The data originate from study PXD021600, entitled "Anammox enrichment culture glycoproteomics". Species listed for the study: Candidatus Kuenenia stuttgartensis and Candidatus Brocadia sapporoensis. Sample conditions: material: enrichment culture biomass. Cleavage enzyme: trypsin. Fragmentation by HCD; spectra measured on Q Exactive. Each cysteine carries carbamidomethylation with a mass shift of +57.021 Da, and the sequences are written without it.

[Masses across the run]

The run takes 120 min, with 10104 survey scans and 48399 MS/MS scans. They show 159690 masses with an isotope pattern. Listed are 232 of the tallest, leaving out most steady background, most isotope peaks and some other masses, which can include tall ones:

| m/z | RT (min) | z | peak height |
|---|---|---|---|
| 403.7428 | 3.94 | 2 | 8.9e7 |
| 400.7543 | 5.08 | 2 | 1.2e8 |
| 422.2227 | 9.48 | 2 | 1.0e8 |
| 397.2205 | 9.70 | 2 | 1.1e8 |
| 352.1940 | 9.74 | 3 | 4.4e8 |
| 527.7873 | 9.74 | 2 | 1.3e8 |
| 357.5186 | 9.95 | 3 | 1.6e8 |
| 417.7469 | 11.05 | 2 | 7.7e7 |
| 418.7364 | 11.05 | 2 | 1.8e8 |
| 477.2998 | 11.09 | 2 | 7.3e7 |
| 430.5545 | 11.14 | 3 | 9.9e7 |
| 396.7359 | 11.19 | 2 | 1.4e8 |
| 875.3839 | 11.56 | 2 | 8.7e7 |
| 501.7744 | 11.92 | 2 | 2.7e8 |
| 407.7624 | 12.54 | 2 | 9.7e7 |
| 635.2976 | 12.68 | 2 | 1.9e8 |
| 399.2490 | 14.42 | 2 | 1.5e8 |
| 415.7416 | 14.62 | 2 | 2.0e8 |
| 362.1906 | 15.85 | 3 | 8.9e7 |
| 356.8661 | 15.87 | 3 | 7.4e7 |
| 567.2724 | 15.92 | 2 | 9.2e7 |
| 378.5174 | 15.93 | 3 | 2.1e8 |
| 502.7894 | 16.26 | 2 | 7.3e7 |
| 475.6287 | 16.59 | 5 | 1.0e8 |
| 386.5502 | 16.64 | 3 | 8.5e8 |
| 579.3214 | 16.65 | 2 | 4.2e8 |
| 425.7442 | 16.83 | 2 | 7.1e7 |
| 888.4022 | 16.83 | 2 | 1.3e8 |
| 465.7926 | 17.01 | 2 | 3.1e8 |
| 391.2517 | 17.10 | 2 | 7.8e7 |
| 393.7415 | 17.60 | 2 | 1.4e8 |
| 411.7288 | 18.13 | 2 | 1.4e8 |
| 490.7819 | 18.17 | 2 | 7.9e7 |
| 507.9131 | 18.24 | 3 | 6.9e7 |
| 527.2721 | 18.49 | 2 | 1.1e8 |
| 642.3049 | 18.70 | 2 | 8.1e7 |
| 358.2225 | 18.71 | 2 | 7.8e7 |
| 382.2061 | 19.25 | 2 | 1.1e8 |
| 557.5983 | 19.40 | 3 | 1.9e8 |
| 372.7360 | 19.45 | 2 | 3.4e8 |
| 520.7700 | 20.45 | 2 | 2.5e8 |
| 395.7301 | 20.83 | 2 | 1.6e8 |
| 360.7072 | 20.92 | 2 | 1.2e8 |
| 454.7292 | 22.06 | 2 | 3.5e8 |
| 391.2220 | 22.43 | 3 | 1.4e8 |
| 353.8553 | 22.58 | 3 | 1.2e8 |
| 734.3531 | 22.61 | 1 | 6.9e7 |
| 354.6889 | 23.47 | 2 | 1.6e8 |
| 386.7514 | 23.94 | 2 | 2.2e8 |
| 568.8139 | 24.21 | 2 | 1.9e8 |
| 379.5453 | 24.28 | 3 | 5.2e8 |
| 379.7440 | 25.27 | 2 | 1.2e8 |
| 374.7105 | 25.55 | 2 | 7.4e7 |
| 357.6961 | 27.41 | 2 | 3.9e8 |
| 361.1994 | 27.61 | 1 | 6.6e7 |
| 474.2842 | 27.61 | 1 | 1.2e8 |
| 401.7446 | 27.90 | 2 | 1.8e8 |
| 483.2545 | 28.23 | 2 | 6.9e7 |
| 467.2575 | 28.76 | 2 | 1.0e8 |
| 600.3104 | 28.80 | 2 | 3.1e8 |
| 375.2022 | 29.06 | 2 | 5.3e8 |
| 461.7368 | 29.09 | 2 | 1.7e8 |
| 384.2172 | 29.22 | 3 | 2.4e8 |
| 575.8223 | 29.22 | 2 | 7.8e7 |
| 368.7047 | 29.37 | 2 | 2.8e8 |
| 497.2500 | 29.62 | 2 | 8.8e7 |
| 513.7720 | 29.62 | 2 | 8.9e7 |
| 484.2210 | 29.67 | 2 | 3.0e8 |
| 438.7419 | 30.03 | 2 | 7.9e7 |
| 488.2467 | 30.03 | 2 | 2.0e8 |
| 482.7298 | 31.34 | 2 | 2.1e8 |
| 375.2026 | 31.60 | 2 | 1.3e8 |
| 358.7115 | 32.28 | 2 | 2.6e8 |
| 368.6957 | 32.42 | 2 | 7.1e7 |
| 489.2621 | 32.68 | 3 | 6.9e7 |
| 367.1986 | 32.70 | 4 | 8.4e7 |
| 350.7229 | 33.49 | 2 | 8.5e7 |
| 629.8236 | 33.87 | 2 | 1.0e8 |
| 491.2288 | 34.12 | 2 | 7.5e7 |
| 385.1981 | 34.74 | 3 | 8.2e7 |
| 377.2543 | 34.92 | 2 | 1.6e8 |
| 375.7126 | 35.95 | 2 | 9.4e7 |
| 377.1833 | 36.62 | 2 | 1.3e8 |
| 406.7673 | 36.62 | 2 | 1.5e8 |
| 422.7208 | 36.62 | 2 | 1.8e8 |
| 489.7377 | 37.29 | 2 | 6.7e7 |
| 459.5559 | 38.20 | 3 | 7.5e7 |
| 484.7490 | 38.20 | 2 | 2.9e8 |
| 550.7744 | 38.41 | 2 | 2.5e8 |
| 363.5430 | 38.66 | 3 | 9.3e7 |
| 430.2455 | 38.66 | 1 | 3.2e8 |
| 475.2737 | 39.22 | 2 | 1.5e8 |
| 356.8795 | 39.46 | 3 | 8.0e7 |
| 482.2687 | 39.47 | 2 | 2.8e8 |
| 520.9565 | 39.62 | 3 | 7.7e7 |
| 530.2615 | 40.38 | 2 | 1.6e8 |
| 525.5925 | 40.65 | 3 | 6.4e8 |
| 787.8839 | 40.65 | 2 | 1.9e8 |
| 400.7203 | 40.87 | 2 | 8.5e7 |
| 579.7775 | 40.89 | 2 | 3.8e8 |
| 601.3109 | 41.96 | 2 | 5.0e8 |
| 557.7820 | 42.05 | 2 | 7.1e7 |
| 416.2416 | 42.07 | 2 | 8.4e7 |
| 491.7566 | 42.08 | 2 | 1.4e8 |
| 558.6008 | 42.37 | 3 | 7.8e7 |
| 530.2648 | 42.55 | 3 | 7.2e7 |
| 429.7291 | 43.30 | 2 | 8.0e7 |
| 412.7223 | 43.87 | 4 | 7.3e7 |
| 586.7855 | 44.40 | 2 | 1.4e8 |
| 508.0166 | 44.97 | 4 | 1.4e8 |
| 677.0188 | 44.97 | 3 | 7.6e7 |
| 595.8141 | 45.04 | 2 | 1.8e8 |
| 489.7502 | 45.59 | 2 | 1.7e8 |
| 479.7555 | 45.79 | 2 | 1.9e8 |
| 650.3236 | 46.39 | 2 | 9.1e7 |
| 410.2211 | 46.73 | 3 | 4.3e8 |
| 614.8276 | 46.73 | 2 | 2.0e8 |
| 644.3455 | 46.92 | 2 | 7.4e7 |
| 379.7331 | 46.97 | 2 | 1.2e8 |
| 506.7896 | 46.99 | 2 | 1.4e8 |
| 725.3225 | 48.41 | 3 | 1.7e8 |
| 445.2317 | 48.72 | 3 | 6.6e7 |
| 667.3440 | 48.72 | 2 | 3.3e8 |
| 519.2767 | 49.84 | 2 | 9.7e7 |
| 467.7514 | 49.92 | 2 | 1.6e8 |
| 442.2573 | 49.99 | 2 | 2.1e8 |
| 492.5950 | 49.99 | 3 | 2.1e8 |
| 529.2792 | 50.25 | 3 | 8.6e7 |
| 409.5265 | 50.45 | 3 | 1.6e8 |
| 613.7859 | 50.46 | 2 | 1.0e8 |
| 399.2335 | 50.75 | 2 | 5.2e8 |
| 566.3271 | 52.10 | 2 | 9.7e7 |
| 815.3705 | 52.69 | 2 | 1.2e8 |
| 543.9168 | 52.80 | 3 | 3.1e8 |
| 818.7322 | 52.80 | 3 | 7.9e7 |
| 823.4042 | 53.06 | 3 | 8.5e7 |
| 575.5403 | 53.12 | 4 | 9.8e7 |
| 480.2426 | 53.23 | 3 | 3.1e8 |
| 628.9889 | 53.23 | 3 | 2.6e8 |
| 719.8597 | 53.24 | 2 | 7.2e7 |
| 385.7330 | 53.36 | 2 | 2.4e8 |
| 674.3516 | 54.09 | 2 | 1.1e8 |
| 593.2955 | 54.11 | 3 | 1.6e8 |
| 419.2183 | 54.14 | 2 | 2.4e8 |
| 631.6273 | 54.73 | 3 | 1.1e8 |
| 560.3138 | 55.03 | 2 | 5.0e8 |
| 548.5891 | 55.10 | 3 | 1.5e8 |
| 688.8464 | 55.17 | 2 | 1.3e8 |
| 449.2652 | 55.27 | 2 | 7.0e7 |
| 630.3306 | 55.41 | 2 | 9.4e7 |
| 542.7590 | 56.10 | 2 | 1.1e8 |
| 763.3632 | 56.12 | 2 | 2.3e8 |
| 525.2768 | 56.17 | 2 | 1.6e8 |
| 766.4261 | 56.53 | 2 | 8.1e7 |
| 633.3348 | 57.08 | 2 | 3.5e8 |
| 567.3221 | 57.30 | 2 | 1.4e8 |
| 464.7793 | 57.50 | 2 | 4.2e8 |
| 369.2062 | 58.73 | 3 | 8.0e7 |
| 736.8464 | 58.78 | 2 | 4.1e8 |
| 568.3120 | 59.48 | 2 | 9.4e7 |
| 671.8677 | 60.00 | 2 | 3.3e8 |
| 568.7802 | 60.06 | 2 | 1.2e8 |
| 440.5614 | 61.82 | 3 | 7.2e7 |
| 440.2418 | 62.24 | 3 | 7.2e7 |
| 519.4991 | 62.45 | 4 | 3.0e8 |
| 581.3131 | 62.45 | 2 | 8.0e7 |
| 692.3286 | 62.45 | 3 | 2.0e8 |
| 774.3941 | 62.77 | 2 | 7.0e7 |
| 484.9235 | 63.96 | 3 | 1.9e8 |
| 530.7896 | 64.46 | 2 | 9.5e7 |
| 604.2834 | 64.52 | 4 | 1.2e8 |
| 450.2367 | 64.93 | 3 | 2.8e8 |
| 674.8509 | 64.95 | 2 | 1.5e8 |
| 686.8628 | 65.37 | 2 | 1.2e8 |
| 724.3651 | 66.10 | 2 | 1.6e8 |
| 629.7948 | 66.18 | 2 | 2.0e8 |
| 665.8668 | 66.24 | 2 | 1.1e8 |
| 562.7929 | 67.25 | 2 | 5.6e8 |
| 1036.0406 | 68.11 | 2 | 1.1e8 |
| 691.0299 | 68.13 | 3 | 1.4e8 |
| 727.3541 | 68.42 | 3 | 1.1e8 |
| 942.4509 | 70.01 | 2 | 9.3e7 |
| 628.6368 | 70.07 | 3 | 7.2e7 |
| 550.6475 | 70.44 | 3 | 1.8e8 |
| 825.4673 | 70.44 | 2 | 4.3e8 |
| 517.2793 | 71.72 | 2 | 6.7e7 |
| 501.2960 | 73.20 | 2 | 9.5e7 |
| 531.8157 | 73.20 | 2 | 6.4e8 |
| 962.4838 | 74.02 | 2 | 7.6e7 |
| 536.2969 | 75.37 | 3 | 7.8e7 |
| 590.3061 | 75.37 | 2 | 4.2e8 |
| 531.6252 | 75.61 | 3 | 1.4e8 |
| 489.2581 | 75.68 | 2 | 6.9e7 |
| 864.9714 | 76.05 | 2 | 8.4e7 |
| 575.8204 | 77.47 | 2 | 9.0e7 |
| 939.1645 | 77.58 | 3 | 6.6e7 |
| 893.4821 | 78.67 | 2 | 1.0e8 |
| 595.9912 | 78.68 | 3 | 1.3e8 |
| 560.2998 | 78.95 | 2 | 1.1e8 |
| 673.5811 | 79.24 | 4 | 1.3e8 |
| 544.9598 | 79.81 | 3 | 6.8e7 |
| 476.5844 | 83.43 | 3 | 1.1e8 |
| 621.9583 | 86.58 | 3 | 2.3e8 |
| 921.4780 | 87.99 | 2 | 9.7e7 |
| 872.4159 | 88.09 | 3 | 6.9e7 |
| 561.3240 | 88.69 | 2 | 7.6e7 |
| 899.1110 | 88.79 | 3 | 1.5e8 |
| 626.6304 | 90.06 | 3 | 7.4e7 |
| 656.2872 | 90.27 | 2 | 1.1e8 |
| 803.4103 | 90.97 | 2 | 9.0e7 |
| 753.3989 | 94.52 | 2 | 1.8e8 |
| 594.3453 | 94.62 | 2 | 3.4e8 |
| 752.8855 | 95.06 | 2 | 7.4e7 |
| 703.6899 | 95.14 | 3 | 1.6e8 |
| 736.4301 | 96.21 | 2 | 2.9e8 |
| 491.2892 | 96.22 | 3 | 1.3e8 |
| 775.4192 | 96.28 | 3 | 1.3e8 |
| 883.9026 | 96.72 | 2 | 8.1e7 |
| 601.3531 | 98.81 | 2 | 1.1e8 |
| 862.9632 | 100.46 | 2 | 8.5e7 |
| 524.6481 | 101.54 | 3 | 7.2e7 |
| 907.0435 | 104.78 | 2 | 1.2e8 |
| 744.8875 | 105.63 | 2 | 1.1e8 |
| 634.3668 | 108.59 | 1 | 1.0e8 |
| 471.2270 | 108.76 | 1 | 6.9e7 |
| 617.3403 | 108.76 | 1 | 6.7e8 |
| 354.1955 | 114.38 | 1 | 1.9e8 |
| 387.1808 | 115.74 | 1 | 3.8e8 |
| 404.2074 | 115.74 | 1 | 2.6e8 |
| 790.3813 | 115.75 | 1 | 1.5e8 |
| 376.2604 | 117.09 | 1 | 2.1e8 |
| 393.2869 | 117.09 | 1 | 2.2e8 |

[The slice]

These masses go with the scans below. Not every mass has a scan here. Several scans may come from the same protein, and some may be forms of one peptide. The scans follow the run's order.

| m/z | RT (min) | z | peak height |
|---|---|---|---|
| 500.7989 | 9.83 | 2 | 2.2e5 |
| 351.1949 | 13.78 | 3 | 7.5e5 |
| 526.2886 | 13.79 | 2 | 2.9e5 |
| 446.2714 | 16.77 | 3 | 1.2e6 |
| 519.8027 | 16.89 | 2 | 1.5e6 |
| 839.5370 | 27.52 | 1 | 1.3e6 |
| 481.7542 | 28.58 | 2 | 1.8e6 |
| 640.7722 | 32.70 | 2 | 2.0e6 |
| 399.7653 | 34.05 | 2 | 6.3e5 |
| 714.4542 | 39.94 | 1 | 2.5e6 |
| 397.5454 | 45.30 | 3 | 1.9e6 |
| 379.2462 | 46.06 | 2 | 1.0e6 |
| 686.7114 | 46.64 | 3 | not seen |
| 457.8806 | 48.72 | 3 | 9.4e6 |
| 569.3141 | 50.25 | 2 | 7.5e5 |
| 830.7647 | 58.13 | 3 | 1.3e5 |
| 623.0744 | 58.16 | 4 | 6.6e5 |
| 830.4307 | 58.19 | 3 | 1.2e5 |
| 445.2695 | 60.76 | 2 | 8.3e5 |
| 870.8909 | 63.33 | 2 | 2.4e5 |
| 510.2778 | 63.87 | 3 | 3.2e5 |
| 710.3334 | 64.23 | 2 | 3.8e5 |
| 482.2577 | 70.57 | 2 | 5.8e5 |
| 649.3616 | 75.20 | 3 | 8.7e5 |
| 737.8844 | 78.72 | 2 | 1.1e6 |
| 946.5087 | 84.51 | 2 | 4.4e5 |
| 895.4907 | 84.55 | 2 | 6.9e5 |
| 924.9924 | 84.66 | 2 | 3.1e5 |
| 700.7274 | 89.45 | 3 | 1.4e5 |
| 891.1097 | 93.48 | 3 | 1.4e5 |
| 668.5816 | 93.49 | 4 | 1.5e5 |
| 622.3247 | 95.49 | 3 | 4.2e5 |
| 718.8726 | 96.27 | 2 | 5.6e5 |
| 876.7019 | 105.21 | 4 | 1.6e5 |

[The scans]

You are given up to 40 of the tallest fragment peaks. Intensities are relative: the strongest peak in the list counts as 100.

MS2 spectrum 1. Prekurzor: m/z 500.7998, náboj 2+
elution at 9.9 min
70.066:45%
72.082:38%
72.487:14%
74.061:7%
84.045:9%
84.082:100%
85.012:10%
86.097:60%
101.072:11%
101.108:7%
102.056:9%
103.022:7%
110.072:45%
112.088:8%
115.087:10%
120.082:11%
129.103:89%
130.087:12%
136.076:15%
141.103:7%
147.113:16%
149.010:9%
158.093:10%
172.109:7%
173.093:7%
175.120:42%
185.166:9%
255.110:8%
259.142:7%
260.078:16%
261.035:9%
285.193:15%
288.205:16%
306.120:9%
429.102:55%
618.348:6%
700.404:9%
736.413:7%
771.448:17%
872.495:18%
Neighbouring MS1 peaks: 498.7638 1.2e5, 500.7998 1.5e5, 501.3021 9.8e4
Interpreted peaks: 175.120 -> y1, 700.404 -> y6, 771.448 -> y7, 872.495 -> y8, 158.093 -> y1-17, 101.108 -> a1, 72.082 -> immonium V, 74.061 -> immonium T, 84.045 -> immonium Q-17, 84.082 -> immonium K-17, 86.097 -> immonium L/I, 101.072 -> immonium Q, 112.088 -> immonium R-17
Possible identities:
  KTAAQVLNR, probability 0.85
Protein: Adenylylsulfate reductase alpha-subunit (apsA, Q1Q338, Kuenenia stuttgartiensis)

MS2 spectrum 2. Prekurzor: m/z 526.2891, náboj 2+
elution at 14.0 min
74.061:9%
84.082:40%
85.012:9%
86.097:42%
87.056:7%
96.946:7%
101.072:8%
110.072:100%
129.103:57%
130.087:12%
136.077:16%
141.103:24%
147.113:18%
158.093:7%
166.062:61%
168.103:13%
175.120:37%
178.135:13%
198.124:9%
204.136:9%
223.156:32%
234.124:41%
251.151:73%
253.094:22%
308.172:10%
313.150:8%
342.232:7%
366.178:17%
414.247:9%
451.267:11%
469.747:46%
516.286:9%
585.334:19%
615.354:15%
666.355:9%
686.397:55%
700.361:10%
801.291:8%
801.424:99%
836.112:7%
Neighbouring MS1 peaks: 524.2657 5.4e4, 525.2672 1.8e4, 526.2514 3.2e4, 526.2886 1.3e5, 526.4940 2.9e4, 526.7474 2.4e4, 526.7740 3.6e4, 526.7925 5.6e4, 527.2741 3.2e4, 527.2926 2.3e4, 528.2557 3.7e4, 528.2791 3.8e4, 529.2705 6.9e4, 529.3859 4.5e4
Interpreted peaks: 175.120 -> y1, 516.286 -> y5, 615.354 -> y6, 686.397 -> y7, 801.424 -> y8, 469.747 -> y9^2+, 251.151 -> b2, 366.178 -> b3, 158.093 -> y1-17, 223.156 -> a2, 253.094 -> internal-HD, 86.097 -> immonium L/I, 87.056 -> immonium N, 110.072 -> immonium H
Possible identities:
  LHDAVNAGVR, probability 0.99
Protein: Putative L(+)-tartrate dehydratase subunit alpha (KsCSTR_15140, A0A2C9CD54, Kuenenia stuttgartiensis)

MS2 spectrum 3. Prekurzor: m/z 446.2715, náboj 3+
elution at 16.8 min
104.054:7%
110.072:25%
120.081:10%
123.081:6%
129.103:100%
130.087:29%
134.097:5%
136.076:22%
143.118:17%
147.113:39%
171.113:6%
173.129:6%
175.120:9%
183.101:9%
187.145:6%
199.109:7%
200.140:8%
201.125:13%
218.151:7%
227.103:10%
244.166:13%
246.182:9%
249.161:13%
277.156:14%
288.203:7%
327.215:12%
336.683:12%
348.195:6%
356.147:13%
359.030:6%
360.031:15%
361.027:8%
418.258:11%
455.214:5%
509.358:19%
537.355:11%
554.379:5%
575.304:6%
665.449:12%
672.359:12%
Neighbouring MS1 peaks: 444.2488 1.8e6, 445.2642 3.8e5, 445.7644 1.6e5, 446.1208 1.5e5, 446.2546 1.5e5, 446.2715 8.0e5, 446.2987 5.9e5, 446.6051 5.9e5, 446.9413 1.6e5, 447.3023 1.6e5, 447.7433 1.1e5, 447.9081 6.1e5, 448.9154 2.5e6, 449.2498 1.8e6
Interpreted peaks: 147.113 -> y1, 218.151 -> y2, 575.304 -> y5, 672.359 -> y6, 336.683 -> y6^2+, 171.113 -> b2, 327.215 -> b3, 537.355 -> b5, 665.449 -> b6, 129.103 -> y1-18, 130.087 -> y1-17, 200.140 -> y2-18, 201.125 -> y2-17, 143.118 -> a2, 509.358 -> a5, 356.147 -> internal-PEE, 455.214 -> internal-PEEV
Possible identities:
  AVRPIKPEEVAK, probability 0.99
Protein: Glucose-6-phosphate 1-dehydrogenase (zwf, Q1PUZ2, Kuenenia stuttgartiensis)

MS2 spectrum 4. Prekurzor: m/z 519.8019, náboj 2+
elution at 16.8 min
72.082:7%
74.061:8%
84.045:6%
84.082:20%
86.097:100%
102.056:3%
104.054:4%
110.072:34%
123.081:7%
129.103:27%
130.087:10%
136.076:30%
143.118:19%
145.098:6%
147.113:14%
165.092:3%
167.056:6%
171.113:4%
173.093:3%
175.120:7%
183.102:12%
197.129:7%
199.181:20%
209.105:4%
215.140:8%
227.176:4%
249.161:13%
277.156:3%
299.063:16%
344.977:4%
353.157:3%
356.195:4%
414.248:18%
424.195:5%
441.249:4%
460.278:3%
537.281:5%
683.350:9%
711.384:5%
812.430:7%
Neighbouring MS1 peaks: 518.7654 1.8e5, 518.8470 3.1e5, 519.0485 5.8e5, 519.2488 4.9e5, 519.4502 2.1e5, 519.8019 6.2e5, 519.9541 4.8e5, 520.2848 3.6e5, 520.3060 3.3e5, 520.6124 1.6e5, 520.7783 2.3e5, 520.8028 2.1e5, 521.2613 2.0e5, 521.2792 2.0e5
Interpreted peaks: 147.113 -> y1, 460.278 -> y4, 711.384 -> y6, 356.195 -> y6^2+, 812.430 -> y7, 227.176 -> b2, 129.103 -> y1-18, 130.087 -> y1-17, 199.181 -> a2, 197.129 -> internal-LT-18, 209.105 -> internal-HA, 215.140 -> internal-LT, 353.157 -> internal-TNH, 424.195 -> internal-TNHA, 74.061 -> immonium T, 84.045 -> immonium E-18, 84.082 -> immonium K-17, 86.097 -> immonium L/I, 102.056 -> immonium E, 110.072 -> immonium H
Possible identities:
  ILTNHALEK, probability 0.99
Protein: Beta-ketoacyl-[acyl-carrier-protein] synthase III (fabH, Q1PYH3, Kuenenia stuttgartiensis)

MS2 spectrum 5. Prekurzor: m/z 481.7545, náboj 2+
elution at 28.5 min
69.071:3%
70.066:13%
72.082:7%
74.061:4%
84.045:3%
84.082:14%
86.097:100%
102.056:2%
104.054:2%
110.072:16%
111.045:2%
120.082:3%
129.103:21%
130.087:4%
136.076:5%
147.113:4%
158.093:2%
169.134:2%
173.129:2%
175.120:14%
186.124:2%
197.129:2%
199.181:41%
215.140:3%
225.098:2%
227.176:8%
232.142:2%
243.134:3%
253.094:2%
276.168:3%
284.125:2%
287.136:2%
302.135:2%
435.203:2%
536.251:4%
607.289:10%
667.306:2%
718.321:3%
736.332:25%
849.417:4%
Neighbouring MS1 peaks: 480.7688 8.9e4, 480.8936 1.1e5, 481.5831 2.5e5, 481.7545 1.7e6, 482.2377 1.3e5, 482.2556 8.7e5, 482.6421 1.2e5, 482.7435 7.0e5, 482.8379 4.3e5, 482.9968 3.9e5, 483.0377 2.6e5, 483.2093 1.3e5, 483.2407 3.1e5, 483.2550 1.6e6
Interpreted peaks: 175.120 -> y1, 435.203 -> y3, 536.251 -> y4, 607.289 -> y5, 736.332 -> y6, 849.417 -> y7, 227.176 -> b2, 158.093 -> y1-17, 287.136 -> y2-17, 718.321 -> y6-18, 199.181 -> a2, 215.140 -> internal-IE-28, 243.134 -> internal-IE, 284.125 -> internal-EAT-18, 302.135 -> internal-EAT, 74.061 -> immonium T, 84.045 -> immonium E-18, 86.097 -> immonium L/I, 102.056 -> immonium E, 104.054 -> immonium M
Possible identities:
  IIEATMER, probability 0.99
Protein: Beta-ketoacyl-[acyl-carrier-protein] synthase III (fabH, Q1PYH3, Kuenenia stuttgartiensis)

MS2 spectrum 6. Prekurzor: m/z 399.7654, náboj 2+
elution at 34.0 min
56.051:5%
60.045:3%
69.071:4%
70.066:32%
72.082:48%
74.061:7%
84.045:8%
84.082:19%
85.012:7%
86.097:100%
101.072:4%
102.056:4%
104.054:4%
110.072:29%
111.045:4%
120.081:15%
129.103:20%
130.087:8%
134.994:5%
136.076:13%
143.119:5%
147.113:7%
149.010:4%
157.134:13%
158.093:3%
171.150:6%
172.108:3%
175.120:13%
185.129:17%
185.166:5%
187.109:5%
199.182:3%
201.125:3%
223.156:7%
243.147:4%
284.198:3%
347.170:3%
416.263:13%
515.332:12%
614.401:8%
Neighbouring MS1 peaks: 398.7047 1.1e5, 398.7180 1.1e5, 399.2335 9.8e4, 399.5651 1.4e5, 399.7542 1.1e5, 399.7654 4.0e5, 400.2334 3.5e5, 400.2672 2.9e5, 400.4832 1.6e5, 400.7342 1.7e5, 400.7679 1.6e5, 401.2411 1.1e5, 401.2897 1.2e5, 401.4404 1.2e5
Interpreted peaks: nothing assigned
Possible identities: no peptide assigned

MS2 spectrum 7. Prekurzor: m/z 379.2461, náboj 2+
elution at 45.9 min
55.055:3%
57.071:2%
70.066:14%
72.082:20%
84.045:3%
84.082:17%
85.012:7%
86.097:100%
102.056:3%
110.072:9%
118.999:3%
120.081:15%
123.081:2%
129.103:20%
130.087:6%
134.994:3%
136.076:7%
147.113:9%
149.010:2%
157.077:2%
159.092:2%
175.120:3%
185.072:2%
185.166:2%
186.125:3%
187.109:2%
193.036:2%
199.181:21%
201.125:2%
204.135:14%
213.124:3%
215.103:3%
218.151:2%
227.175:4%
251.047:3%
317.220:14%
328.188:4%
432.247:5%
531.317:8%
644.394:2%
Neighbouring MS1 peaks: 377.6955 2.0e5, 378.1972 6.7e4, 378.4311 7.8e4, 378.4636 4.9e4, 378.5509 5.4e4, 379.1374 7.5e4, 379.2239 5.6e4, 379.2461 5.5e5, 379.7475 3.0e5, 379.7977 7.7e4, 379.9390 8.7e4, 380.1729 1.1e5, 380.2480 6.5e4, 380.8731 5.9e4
Interpreted peaks: 147.113 -> y1, 204.135 -> y2, 317.220 -> y3, 432.247 -> y4, 531.317 -> y5, 644.394 -> y6, 227.175 -> b2, 129.103 -> y1-18, 130.087 -> y1-17, 186.125 -> y2-18, 187.109 -> y2-17, 199.181 -> a2, 215.103 -> internal-VD, 328.188 -> internal-LVD, 72.082 -> immonium V, 84.082 -> immonium K-17, 86.097 -> immonium L/I
Possible identities:
  LLVDLGK, probability 0.98
Protein: Glucose-6-phosphate 1-dehydrogenase (zwf, Q1PUZ2, Kuenenia stuttgartiensis)

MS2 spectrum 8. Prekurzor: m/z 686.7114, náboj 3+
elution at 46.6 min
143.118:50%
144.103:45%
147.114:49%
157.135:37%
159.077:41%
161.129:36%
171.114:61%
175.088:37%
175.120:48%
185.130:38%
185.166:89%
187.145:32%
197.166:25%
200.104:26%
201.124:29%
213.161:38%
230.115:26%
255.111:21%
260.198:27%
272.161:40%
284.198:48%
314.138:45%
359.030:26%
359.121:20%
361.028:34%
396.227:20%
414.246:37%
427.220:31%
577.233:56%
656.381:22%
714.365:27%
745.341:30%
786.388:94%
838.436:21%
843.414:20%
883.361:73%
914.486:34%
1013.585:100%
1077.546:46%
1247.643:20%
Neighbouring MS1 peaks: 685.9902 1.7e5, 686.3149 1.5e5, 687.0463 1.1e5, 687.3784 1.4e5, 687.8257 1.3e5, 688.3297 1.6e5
Interpreted peaks: 175.120 -> y1, 786.388 -> y8, 914.486 -> y9, 1077.546 -> y10, 1247.643 -> y12, 838.436 -> y18^2+, 171.114 -> b2, 284.198 -> b3, 143.118 -> a2, 200.104 -> internal-GAA, 230.115 -> internal-ATG, 272.161 -> internal-VAT
Possible identities:
  AVIVATGGAAGIYKPNNTGGAR, probability 0.90
Protein: Adenylylsulfate reductase alpha-subunit (apsA, Q1Q338, Kuenenia stuttgartiensis)

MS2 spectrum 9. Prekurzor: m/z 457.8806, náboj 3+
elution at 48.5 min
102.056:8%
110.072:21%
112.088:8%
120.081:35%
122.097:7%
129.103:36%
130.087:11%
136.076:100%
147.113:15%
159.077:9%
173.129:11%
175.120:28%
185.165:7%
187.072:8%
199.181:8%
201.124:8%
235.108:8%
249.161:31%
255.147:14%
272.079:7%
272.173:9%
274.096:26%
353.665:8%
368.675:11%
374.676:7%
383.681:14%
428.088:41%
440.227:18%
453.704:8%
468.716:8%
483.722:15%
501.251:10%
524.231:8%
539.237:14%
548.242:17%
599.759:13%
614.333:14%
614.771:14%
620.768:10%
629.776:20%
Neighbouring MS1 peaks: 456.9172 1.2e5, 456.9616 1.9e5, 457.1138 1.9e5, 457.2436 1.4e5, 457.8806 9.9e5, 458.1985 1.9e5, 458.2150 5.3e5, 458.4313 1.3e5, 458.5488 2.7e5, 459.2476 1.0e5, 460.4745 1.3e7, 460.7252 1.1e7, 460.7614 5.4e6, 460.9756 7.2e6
Interpreted peaks: nothing assigned
Possible identities: none found

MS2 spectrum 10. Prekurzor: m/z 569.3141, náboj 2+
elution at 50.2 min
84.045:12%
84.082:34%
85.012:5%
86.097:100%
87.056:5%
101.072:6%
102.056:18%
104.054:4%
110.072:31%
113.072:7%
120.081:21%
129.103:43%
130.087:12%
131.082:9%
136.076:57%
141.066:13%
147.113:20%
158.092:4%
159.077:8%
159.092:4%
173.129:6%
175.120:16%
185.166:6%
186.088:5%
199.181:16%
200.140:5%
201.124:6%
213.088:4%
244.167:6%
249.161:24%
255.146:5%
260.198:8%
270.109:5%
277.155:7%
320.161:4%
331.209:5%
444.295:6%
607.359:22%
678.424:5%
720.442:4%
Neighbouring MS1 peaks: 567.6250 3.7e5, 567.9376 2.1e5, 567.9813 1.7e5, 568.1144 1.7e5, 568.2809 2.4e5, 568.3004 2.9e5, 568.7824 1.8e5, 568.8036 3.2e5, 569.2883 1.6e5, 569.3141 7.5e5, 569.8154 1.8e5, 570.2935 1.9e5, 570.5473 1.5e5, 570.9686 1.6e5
Interpreted peaks: 147.113 -> y1, 260.198 -> y2, 678.424 -> y6, 159.077 -> b2, 129.103 -> y1-18, 130.087 -> y1-17, 141.066 -> b2-18, 270.109 -> b3-18, 131.082 -> a2, 320.161 -> internal-ATF, 84.045 -> immonium E-18, 84.082 -> immonium K-17, 86.097 -> immonium L/I, 102.056 -> immonium E, 120.081 -> immonium F
Possible identities:
  GTETATFAVLK, probability 0.90
Protein: Glucose-6-phosphate 1-dehydrogenase (zwf, Q1PUZ2, Kuenenia stuttgartiensis)

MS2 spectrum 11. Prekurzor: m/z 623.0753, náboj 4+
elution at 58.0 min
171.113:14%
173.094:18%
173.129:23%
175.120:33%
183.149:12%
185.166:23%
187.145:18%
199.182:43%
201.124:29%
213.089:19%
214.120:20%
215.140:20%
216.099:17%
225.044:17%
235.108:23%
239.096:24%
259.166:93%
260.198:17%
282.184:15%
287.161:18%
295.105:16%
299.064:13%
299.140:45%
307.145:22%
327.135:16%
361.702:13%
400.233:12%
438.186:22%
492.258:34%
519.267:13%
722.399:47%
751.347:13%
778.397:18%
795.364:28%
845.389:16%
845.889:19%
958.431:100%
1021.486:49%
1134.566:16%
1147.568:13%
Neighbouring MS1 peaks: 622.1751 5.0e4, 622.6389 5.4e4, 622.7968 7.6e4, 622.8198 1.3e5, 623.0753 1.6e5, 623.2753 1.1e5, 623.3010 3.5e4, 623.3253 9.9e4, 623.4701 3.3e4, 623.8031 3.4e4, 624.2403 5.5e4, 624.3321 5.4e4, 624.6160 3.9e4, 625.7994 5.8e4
Interpreted peaks: 260.198 -> y2, 722.399 -> y6, 361.702 -> y6^2+, 214.120 -> b2
Possible identities:
  VNTNDNTPAIIHTEFVPNNHLK via the M+1 peak, probability 0.55
Protein: Putative L(+)-tartrate dehydratase subunit alpha (KsCSTR_15140, A0A2C9CD54, Kuenenia stuttgartiensis), if the peptide is right

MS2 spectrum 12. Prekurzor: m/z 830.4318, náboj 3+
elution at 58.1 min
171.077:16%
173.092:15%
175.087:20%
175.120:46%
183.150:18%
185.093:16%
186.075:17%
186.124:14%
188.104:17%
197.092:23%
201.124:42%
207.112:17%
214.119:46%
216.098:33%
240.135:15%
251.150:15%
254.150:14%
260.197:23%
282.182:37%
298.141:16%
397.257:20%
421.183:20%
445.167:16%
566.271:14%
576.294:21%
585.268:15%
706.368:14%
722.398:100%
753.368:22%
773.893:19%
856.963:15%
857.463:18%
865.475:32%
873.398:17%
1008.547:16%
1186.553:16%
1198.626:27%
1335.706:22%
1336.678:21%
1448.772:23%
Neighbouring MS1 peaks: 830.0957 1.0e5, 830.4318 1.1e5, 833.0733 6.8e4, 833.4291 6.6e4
Interpreted peaks: 260.197 -> y2, 397.257 -> y3, 722.398 -> y6, 1198.626 -> y10, 1448.772 -> y12, 865.475 -> y15^2+, 214.119 -> b2, 856.963 -> y15-17^2+, 197.092 -> b2-17, 298.141 -> b3-17, 186.124 -> a2, 282.182 -> internal-PAI, 445.167 -> internal-NTND, 576.294 -> internal-PNNHL, 857.463 -> y15-17^2+ isotope
Possible identities:
  VNTNDNTPAIIHTEFVPNNHLK via the M+1 peak, probability 0.85
Protein: Putative L(+)-tartrate dehydratase subunit alpha (KsCSTR_15140, A0A2C9CD54, Kuenenia stuttgartiensis)

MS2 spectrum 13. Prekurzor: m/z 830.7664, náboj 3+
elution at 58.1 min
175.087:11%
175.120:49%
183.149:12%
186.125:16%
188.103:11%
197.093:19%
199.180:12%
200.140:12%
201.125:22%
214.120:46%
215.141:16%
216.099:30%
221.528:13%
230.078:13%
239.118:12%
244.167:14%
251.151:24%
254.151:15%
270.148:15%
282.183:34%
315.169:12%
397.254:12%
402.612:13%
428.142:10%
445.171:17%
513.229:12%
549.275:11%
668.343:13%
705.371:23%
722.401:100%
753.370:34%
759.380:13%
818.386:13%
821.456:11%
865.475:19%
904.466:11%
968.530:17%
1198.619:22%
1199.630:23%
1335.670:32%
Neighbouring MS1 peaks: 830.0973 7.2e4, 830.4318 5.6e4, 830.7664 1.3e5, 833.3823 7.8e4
Interpreted peaks: 397.254 -> y3, 722.401 -> y6, 821.456 -> y7, 968.530 -> y8, 1198.619 -> y10, 1335.670 -> y11, 668.343 -> y11^2+, 865.475 -> y15^2+, 214.120 -> b2, 315.169 -> b3, 705.371 -> y6-17, 197.093 -> b2-17, 186.125 -> a2, 188.103 -> internal-NT-28, 216.099 -> internal-NT, 230.078 -> internal-ND, 251.151 -> internal-IH, 282.183 -> internal-PAI, 445.171 -> internal-NTND, 1199.630 -> y10 isotope
Possible identities:
  VNTNDNTPAIIHTEFVPNNHLK via the M+2 peak, probability 0.85
Protein: Putative L(+)-tartrate dehydratase subunit alpha (KsCSTR_15140, A0A2C9CD54, Kuenenia stuttgartiensis)

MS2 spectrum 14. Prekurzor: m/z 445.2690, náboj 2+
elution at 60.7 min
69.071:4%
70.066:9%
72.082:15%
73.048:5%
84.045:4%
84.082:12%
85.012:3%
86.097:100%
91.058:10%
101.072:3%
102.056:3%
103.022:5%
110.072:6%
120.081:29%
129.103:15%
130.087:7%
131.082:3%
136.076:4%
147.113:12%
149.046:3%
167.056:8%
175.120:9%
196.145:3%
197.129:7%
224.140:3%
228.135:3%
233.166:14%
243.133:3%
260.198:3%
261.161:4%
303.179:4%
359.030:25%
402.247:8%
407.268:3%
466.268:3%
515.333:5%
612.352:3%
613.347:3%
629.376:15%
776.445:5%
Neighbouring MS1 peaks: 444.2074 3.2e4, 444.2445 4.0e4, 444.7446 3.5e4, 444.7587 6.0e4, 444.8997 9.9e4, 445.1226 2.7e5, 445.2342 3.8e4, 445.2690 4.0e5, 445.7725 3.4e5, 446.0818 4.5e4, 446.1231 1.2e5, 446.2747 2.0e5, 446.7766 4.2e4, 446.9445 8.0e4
Interpreted peaks: 175.120 -> y1, 402.247 -> y3, 515.333 -> y4, 629.376 -> y5, 776.445 -> y6, 261.161 -> b2, 612.352 -> y5-17, 233.166 -> a2, 228.135 -> internal-NL, 86.097 -> immonium L/I, 120.081 -> immonium F
Possible identities:
  IFNLLNR, probability 0.99
Protein: Adenylylsulfate reductase alpha-subunit (apsA, Q1Q338, Kuenenia stuttgartiensis)

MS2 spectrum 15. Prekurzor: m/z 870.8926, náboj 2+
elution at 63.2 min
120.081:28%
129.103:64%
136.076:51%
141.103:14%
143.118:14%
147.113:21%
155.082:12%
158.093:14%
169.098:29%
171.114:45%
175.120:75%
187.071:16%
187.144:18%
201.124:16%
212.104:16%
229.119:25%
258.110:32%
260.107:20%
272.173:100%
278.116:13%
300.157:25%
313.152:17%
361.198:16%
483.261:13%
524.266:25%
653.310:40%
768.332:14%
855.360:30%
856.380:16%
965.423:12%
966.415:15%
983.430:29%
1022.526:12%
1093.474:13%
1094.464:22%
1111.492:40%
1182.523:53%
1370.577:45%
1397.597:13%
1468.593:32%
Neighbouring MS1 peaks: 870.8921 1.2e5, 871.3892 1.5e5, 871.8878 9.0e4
Interpreted peaks: 175.120 -> y1, 361.198 -> y2, 524.266 -> y3, 653.310 -> y4, 768.332 -> y5, 855.360 -> y6, 983.430 -> y7, 1111.492 -> y8, 1182.523 -> y9, 1370.577 -> y11, 171.114 -> b2, 300.157 -> b3, 158.093 -> y1-17, 965.423 -> y7-18, 1093.474 -> y8-18, 1094.464 -> y8-17, 143.118 -> a2, 187.071 -> internal-GE, 258.110 -> internal-GEA, 260.107 -> internal-AGM, 136.076 -> immonium Y
Possible identities:
  LGEAGMAQQSDEYWR, probability 0.99
Protein: Glucose-6-phosphate 1-dehydrogenase (zwf, Q1PUZ2, Kuenenia stuttgartiensis)

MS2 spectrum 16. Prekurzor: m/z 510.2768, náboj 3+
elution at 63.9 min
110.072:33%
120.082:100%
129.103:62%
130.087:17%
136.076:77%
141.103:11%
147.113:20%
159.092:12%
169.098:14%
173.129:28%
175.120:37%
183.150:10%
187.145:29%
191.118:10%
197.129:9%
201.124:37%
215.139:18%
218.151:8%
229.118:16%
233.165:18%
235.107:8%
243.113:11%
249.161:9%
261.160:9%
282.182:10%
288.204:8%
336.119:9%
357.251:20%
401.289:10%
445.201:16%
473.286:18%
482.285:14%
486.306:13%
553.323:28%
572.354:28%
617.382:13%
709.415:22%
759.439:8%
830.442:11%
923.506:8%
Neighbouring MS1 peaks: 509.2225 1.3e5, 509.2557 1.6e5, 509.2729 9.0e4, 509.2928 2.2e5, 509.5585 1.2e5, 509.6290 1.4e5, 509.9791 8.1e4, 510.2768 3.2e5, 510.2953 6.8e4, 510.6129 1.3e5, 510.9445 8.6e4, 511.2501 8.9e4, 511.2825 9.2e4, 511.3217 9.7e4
Interpreted peaks: 175.120 -> y1, 482.285 -> y4, 553.323 -> y5, 709.415 -> y7, 923.506 -> y9, 229.118 -> b2, 201.124 -> a2, 110.072 -> immonium H, 136.076 -> immonium Y
Possible identities:
  VETLYDVGVAGIHR, probability 0.90
Protein: Pyridinium-3,5-biscarboxylic acid mononucleotide synthase (larB, Q1PXH8, Kuenenia stuttgartiensis)

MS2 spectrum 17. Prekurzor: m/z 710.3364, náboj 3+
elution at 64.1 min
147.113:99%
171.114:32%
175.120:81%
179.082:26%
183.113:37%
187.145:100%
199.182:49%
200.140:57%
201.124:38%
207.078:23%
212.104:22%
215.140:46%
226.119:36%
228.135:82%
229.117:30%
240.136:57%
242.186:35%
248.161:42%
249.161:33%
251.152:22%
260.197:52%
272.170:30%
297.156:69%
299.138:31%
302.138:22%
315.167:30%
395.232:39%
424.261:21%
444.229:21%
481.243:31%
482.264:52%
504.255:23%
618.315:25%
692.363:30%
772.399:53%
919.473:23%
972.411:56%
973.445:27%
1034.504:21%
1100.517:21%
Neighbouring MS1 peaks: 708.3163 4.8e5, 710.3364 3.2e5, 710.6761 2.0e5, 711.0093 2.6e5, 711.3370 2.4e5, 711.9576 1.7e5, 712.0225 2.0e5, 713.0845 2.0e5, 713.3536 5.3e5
Interpreted peaks: nothing assigned
Possible identities: no confident match

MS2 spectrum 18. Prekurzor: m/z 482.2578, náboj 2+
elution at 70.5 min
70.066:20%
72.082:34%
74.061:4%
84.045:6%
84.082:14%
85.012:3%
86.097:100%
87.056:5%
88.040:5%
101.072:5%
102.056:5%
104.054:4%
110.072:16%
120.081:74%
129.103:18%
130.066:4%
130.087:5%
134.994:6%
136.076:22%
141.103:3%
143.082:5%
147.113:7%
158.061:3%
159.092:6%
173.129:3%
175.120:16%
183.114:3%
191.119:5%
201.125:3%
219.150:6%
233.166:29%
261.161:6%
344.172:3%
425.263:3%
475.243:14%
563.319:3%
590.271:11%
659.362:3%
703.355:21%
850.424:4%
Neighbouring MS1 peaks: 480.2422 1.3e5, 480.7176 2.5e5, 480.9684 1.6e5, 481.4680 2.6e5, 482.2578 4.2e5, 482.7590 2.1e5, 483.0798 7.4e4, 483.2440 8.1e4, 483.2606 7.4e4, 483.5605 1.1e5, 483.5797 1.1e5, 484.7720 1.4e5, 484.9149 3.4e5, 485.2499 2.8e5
Interpreted peaks: 175.120 -> y1, 475.243 -> y3, 590.271 -> y4, 703.355 -> y5, 850.424 -> y6, 261.161 -> b2, 344.172 -> y2-17, 233.166 -> a2, 86.097 -> immonium L/I, 87.056 -> immonium N, 88.040 -> immonium D, 120.081 -> immonium F, 159.092 -> immonium W
Possible identities:
  LFIDNWR, probability 0.99
Protein: Glucose-6-phosphate 1-dehydrogenase (zwf, Q1PUZ2, Kuenenia stuttgartiensis)

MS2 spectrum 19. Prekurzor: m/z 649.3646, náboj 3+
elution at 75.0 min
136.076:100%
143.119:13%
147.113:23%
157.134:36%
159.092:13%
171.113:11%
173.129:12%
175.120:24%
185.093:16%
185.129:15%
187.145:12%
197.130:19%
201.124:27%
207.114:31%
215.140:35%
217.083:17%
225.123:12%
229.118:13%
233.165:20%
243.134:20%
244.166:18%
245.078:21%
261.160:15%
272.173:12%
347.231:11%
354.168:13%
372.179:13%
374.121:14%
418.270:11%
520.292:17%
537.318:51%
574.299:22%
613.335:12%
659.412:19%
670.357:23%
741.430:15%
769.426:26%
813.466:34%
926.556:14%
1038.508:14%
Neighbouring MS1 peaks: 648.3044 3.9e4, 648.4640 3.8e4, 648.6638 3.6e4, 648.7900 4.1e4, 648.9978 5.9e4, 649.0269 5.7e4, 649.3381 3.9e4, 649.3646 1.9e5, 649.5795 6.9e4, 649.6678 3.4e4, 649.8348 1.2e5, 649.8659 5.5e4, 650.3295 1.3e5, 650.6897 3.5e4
Interpreted peaks: 147.113 -> y1, 347.231 -> y3, 418.270 -> y4, 659.412 -> y7, 613.335 -> b5, 670.357 -> b6, 769.426 -> b7, 201.124 -> y4-17^2+, 741.430 -> a7
Possible identities:
  RIVEN(deam)GVTTSDLGAIASLK via the M+1 peak, probability 0.55
Protein: Beta-ketoacyl-[acyl-carrier-protein] synthase III (fabH, Q1PYH3, Kuenenia stuttgartiensis), if the peptide is right

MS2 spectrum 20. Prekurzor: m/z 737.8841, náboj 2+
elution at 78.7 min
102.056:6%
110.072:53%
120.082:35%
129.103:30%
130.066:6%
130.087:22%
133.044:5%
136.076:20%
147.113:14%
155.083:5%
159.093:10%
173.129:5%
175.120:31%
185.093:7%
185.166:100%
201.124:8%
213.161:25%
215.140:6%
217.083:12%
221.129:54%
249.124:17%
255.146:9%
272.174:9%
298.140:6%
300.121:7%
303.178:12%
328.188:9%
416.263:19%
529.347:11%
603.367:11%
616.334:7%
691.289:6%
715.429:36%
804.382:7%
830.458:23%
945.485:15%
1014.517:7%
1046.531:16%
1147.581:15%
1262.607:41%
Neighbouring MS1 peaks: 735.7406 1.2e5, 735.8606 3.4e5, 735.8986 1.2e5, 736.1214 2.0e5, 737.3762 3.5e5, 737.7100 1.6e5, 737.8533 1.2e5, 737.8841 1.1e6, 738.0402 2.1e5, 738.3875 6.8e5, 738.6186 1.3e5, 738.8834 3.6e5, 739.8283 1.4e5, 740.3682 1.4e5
Interpreted peaks: 175.120 -> y1, 303.178 -> y2, 416.263 -> y3, 529.347 -> y4, 715.429 -> y5, 830.458 -> y6, 945.485 -> y7, 1046.531 -> y8, 1147.581 -> y9, 1262.607 -> y10, 213.161 -> b2, 328.188 -> b3, 185.166 -> a2, 217.083 -> internal-DT, 159.093 -> immonium W
Possible identities:
  LVDTTDDWILQR, probability 0.99
Protein: Beta-ketoacyl-[acyl-carrier-protein] synthase III (fabH, Q1PYH3, Kuenenia stuttgartiensis)

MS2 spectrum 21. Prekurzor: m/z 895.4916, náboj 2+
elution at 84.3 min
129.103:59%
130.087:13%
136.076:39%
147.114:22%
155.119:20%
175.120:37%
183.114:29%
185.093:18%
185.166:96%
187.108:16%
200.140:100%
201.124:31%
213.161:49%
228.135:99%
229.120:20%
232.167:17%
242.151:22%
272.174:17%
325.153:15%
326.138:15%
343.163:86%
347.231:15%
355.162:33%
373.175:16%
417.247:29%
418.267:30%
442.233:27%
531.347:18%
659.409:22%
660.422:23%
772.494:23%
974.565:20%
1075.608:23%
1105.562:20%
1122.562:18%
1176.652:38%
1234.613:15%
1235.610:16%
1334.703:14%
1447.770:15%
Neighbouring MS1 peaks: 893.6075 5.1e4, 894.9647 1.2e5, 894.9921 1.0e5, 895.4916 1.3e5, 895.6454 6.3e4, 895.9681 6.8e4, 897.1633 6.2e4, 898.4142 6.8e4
Interpreted peaks: 147.114 -> y1, 347.231 -> y3, 418.267 -> y4, 531.347 -> y5, 659.409 -> y7, 772.494 -> y8, 974.565 -> y10, 1075.608 -> y11, 1176.652 -> y12, 1447.770 -> y15, 213.161 -> b2, 129.103 -> y1-18, 130.087 -> y1-17, 185.166 -> a2, 242.151 -> internal-LGA, 373.175 -> internal-N(deam)GVT
Possible identities:
  IVEN(deam)GVTTSDLGAIASLK via the M+1 peak, probability 0.90
Protein: Beta-ketoacyl-[acyl-carrier-protein] synthase III (fabH, Q1PYH3, Kuenenia stuttgartiensis)

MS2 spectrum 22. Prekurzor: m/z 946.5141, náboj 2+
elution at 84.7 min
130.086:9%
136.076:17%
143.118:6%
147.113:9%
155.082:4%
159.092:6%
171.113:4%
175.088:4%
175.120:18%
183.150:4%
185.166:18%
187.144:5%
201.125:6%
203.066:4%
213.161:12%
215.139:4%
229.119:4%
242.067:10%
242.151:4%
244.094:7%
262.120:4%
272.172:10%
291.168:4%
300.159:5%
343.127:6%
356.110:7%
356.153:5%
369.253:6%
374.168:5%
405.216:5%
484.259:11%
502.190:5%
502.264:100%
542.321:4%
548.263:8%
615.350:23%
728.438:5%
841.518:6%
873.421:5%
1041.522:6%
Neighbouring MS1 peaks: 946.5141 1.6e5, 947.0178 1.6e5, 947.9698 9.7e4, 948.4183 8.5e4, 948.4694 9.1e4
Interpreted peaks: 147.113 -> y1, 291.168 -> y3, 405.216 -> y5, 502.264 -> y6, 615.350 -> y7, 728.438 -> y8, 841.518 -> y9, 213.161 -> b2, 130.086 -> y1-17, 484.259 -> y6-18, 185.166 -> a2, 155.082 -> internal-PG, 203.066 -> internal-SD, 136.076 -> immonium Y
Possible identities:
  LVSDGTYTDVLIIPGGGSK, probability 0.90
Protein: Beta-ketoacyl-[acyl-carrier-protein] synthase III (fabH, Q1PYH3, Kuenenia stuttgartiensis)

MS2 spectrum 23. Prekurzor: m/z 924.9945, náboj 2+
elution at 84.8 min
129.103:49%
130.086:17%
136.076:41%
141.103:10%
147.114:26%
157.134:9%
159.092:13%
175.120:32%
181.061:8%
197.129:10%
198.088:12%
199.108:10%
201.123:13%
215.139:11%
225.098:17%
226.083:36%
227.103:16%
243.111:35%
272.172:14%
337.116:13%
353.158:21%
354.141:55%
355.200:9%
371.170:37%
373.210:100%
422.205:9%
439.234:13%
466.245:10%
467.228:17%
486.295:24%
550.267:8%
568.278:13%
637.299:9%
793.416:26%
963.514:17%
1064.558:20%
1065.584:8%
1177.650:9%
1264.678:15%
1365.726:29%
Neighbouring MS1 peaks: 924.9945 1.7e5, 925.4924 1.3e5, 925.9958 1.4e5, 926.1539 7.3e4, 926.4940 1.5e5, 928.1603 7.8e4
Interpreted peaks: 147.114 -> y1, 373.210 -> y3, 486.295 -> y4, 793.416 -> y7, 963.514 -> y9, 1064.558 -> y10, 1177.650 -> y11, 1264.678 -> y12, 1365.726 -> y13, 243.111 -> b2, 371.170 -> b3, 129.103 -> y1-18, 130.086 -> y1-17, 355.200 -> y3-18, 225.098 -> b2-18, 226.083 -> b2-17, 353.158 -> b3-18, 354.141 -> b3-17, 466.245 -> b4-18, 467.228 -> b4-17, 568.278 -> b5-17, 197.129 -> internal-IT-18, 199.108 -> internal-PE-28, 201.123 -> internal-SI, 215.139 -> internal-IT, 227.103 -> internal-PE, 136.076 -> immonium Y
Possible identities:
  QNQITSITGIGSYLPEK, probability 0.99
Protein: Beta-ketoacyl-[acyl-carrier-protein] synthase III (fabH, Q1PYH3, Kuenenia stuttgartiensis)

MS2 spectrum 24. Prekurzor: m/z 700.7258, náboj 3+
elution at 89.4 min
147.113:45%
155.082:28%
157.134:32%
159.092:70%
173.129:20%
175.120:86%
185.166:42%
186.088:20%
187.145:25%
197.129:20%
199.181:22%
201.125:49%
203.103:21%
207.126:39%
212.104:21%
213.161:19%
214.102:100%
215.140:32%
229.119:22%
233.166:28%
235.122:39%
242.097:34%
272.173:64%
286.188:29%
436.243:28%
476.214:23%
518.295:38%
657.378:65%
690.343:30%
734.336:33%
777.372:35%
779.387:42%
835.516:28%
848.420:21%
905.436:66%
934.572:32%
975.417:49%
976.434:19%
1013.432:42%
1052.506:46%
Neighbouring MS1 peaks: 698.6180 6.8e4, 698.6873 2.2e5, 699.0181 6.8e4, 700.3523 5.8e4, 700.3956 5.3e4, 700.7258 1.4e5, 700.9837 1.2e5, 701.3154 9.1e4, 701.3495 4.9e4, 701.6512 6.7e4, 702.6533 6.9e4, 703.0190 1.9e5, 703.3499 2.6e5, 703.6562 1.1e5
Interpreted peaks: 175.120 -> y1, 518.295 -> y4, 690.343 -> y6, 777.372 -> y7, 848.420 -> y8, 905.436 -> y9, 1052.506 -> y10, 835.516 -> b8, 934.572 -> b9
Possible identities:
  KIPNPATIVIFGASGDLTER via the M+1 peak, probability 0.90
Protein: Glucose-6-phosphate 1-dehydrogenase (zwf, Q1PUZ2, Kuenenia stuttgartiensis)

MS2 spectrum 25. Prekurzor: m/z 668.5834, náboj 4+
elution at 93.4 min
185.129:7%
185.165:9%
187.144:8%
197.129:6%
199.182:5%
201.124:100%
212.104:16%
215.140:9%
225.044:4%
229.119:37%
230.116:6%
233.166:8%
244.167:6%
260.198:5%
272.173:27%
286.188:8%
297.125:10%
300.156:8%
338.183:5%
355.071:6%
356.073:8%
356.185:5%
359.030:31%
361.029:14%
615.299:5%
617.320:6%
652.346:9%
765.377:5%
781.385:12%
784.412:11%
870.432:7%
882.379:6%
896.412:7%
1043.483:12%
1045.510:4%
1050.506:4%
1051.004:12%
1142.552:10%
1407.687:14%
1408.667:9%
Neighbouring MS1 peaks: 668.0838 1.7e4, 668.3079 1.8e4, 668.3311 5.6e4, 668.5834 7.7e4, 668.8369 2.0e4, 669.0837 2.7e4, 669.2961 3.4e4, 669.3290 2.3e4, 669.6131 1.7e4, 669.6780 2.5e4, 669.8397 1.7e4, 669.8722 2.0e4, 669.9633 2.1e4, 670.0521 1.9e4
Interpreted peaks: 338.183 -> y2, 652.346 -> y5, 781.385 -> y6, 896.412 -> y7, 1043.483 -> y8, 1142.552 -> y9, 1050.506 -> y17^2+, 229.119 -> b2, 300.156 -> b3, 201.124 -> a2, 185.129 -> internal-LA, 212.104 -> internal-ASA-18, 230.116 -> internal-ASA, 1051.004 -> y17^2+ isotope
Possible identities:
  DLASAIDLNNHVHQVFDESQVYR via the M+1 peak, probability 0.80
Protein: Glucose-6-phosphate 1-dehydrogenase (zwf, Q1PUZ2, Kuenenia stuttgartiensis), if the peptide is right

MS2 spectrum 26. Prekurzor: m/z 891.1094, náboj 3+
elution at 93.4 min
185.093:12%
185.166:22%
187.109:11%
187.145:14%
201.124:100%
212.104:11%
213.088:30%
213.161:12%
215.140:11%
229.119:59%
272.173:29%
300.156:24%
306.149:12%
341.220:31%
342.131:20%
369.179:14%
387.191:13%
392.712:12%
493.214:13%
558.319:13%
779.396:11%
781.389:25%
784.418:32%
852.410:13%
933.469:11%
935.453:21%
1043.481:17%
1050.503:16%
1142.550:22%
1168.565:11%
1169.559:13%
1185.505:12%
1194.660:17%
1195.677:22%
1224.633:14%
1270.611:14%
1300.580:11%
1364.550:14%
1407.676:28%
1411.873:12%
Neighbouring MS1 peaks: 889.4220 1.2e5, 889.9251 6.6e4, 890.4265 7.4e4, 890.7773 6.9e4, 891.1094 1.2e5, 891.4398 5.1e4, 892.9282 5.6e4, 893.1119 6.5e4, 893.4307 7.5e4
Interpreted peaks: 781.389 -> y6, 1043.481 -> y8, 1142.550 -> y9, 1270.611 -> y10, 1407.676 -> y11, 1050.503 -> y17^2+, 229.119 -> b2, 300.156 -> b3, 387.191 -> b4, 369.179 -> b4-18, 201.124 -> a2
Possible identities:
  DLASAIDLNNHVHQVFDESQVYR via the M+1 peak, probability 0.90
Protein: Glucose-6-phosphate 1-dehydrogenase (zwf, Q1PUZ2, Kuenenia stuttgartiensis)

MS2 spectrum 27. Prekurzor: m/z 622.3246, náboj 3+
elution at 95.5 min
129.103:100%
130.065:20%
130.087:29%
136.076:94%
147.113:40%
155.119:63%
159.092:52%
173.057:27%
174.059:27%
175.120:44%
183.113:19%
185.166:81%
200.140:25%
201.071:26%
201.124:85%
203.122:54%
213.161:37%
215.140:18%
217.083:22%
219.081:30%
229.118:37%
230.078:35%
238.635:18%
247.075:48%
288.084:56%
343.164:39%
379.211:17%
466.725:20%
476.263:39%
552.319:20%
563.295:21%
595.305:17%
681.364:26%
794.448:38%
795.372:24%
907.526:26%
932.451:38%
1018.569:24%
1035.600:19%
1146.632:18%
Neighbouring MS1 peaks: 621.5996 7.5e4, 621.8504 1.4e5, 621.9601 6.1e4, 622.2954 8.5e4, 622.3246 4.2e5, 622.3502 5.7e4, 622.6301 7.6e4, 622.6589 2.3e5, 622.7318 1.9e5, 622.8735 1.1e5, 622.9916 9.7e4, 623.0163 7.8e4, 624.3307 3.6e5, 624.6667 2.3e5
Interpreted peaks: 147.113 -> y1, 552.319 -> y4, 681.364 -> y5, 794.448 -> y6, 907.526 -> y7, 1035.600 -> y8, 247.075 -> b2, 129.103 -> y1-18, 130.087 -> y1-17, 1018.569 -> y8-17, 1146.632 -> y9-17, 219.081 -> a2, 343.164 -> internal-IDN, 136.076 -> immonium Y
Possible identities:
  MDIDNIQQLLENYKK, probability 0.99
Protein: Pyridinium-3,5-biscarboxylic acid mononucleotide synthase (larB, Q1PXH8, Kuenenia stuttgartiensis)

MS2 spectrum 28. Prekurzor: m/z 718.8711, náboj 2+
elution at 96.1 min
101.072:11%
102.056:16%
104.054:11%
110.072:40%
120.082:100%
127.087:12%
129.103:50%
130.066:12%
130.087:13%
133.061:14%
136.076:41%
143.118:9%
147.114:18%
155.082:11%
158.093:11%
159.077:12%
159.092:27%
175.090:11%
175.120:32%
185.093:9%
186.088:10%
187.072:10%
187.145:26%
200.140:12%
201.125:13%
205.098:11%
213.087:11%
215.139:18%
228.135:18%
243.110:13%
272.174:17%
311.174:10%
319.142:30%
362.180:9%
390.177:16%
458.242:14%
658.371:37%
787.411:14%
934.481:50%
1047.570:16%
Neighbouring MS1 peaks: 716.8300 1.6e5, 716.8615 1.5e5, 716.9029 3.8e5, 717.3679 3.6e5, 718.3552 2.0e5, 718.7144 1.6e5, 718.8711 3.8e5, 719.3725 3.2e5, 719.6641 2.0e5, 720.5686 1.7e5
Interpreted peaks: 175.120 -> y1, 658.371 -> y5, 787.411 -> y6, 934.481 -> y7, 1047.570 -> y8, 205.098 -> b2, 319.142 -> b3, 390.177 -> b4, 158.093 -> y1-17, 186.088 -> internal-NA, 243.110 -> internal-GNA, 102.056 -> immonium E, 120.082 -> immonium F, 159.092 -> immonium W
Possible identities:
  FGNAIFEPLWSR, probability 0.99
Protein: Glucose-6-phosphate 1-dehydrogenase (zwf, Q1PUZ2, Kuenenia stuttgartiensis)

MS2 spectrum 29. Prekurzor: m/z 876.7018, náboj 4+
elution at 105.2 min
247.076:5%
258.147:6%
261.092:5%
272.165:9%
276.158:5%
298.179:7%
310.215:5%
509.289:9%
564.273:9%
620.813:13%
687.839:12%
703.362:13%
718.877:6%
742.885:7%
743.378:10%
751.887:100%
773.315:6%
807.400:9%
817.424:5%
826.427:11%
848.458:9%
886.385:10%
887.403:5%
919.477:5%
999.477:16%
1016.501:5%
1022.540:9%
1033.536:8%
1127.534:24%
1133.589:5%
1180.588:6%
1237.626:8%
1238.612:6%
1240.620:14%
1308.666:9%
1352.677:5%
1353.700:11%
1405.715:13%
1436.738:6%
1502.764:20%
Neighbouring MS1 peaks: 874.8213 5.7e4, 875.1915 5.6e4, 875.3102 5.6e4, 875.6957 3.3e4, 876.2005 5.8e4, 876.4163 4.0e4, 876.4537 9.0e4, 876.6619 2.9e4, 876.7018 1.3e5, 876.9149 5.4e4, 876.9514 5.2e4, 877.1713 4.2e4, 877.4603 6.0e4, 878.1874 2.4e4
Interpreted peaks: 276.158 -> y2, 848.458 -> y7, 919.477 -> y8, 1033.536 -> y9, 1180.588 -> y10, 1237.626 -> y11, 1308.666 -> y12, 1405.715 -> y13, 703.362 -> y13^2+, 1502.764 -> y14, 751.887 -> y14^2+, 247.076 -> b2, 773.315 -> b6, 886.385 -> b7, 999.477 -> b8, 1127.534 -> b9, 564.273 -> b9^2+, 1240.620 -> b10, 620.813 -> b10^2+, 1353.700 -> b11, 258.147 -> y2-18, 1016.501 -> y9-17, 742.885 -> y14-18^2+, 743.378 -> y14-17^2+, 807.400 -> y15-18^2+, 1436.738 -> b12-18, 718.877 -> b12-18^2+, 826.427 -> b14-17^2+, 261.092 -> internal-ME
Possible identities:
  DMFQNHLLQLLTLTAMEPPAGFNATSLRDEK via the M+2 peak, probability 0.99
Protein: Glucose-6-phosphate 1-dehydrogenase (zwf, Q1PUZ2, Kuenenia stuttgartiensis)

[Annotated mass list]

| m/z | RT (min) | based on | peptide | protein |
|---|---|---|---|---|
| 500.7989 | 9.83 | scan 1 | KTAAQVLNR | apsA |
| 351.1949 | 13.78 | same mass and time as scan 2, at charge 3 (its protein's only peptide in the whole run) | LHDAVNAGVR | Putative L(+)-tartrate dehydratase subunit alpha (A0A2C9CD54) (rests on one peptide) |
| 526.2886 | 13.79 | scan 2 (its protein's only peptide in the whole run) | LHDAVNAGVR | Putative L(+)-tartrate dehydratase subunit alpha (A0A2C9CD54) (rests on one peptide) |
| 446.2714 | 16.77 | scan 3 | AVRPIKPEEVAK | zwf |
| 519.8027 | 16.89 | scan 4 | ILTNHALEK | fabH |
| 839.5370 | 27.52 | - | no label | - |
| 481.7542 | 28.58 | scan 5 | IIEATMER | fabH |
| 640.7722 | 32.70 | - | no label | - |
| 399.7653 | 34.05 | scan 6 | no label | - |
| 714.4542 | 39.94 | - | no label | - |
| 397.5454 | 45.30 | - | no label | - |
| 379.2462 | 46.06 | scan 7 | LLVDLGK | zwf |
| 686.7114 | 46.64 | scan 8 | AVIVATGGAAGIYKPNNTGGAR | apsA |
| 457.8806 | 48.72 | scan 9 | no label | - |
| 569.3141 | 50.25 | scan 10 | GTETATFAVLK | zwf |
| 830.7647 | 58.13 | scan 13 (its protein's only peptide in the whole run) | VNTNDNTPAIIHTEFVPNNHLK via the M+2 peak | Putative L(+)-tartrate dehydratase subunit alpha (A0A2C9CD54) (rests on one peptide) |
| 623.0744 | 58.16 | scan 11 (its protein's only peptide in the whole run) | VNTNDNTPAIIHTEFVPNNHLK via the M+1 peak (uncertain) | Putative L(+)-tartrate dehydratase subunit alpha (A0A2C9CD54), if the peptide is right (rests on one peptide) |
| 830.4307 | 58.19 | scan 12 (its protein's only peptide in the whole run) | VNTNDNTPAIIHTEFVPNNHLK via the M+1 peak | Putative L(+)-tartrate dehydratase subunit alpha (A0A2C9CD54) (rests on one peptide) |
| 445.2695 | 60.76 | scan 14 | IFNLLNR | apsA |
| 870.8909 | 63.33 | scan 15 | LGEAGMAQQSDEYWR | zwf |
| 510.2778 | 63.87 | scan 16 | VETLYDVGVAGIHR | larB |
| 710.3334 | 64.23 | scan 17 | no label | - |
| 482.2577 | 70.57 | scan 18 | LFIDNWR | zwf |
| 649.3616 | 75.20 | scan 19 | RIVEN(deam)GVTTSDLGAIASLK via the M+1 peak (uncertain) | fabH, if the peptide is right |
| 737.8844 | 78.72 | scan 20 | LVDTTDDWILQR | fabH |
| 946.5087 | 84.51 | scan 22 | LVSDGTYTDVLIIPGGGSK | fabH |
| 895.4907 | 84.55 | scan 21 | IVEN(deam)GVTTSDLGAIASLK via the M+1 peak | fabH |
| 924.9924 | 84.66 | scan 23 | QNQITSITGIGSYLPEK | fabH |
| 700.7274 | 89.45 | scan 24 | KIPNPATIVIFGASGDLTER via the M+1 peak | zwf |
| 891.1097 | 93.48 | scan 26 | DLASAIDLNNHVHQVFDESQVYR via the M+1 peak | zwf |
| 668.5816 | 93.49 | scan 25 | DLASAIDLNNHVHQVFDESQVYR via the M+1 peak (uncertain) | zwf, if the peptide is right |
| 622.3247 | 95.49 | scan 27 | MDIDNIQQLLENYKK | larB |
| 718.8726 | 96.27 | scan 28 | FGNAIFEPLWSR | zwf |
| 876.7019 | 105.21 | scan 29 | DMFQNHLLQLLTLTAMEPPAGFNATSLRDEK via the M+2 peak | zwf |

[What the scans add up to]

- Scans 1, 8 and 14: 3 peptides of Adenylylsulfate reductase alpha-subunit (apsA, Q1Q338, Kuenenia stuttgartiensis). These scans cover residues 140-148, 181-202 and 423-429 of its 557 residues.
- Scans 2, 12 and 13: 2 peptides of Putative L(+)-tartrate dehydratase subunit alpha (KsCSTR_15140, A0A2C9CD54, Kuenenia stuttgartiensis). These scans cover residues 92-101 and 121-142 of its 288 residues. Scan 11 may belong here too.
- Scans 3, 7, 10, 15, 18, 24, 26, 28 and 29: 9 peptides of Glucose-6-phosphate 1-dehydrogenase (zwf, Q1PUZ2, Kuenenia stuttgartiensis). These scans cover residues 21-40, 122-128, 154-168, 179-201, 219-230, 261-291, 297-308 and 327-344 of its 508 residues. Scan 25 may belong here too.
- Scans 4, 5, 20, 21, 22 and 23: 6 peptides of Beta-ketoacyl-[acyl-carrier-protein] synthase III (fabH, Q1PYH3, Kuenenia stuttgartiensis). These scans cover residues 10-47, 55-72, 191-209 and 269-276 of its 336 residues. Scan 19 may belong here too.
- Scans 16 and 27: 2 peptides of Pyridinium-3,5-biscarboxylic acid mononucleotide synthase (larB, Q1PXH8, Kuenenia stuttgartiensis). These scans cover residues 1-15 and 148-161 of its 251 residues.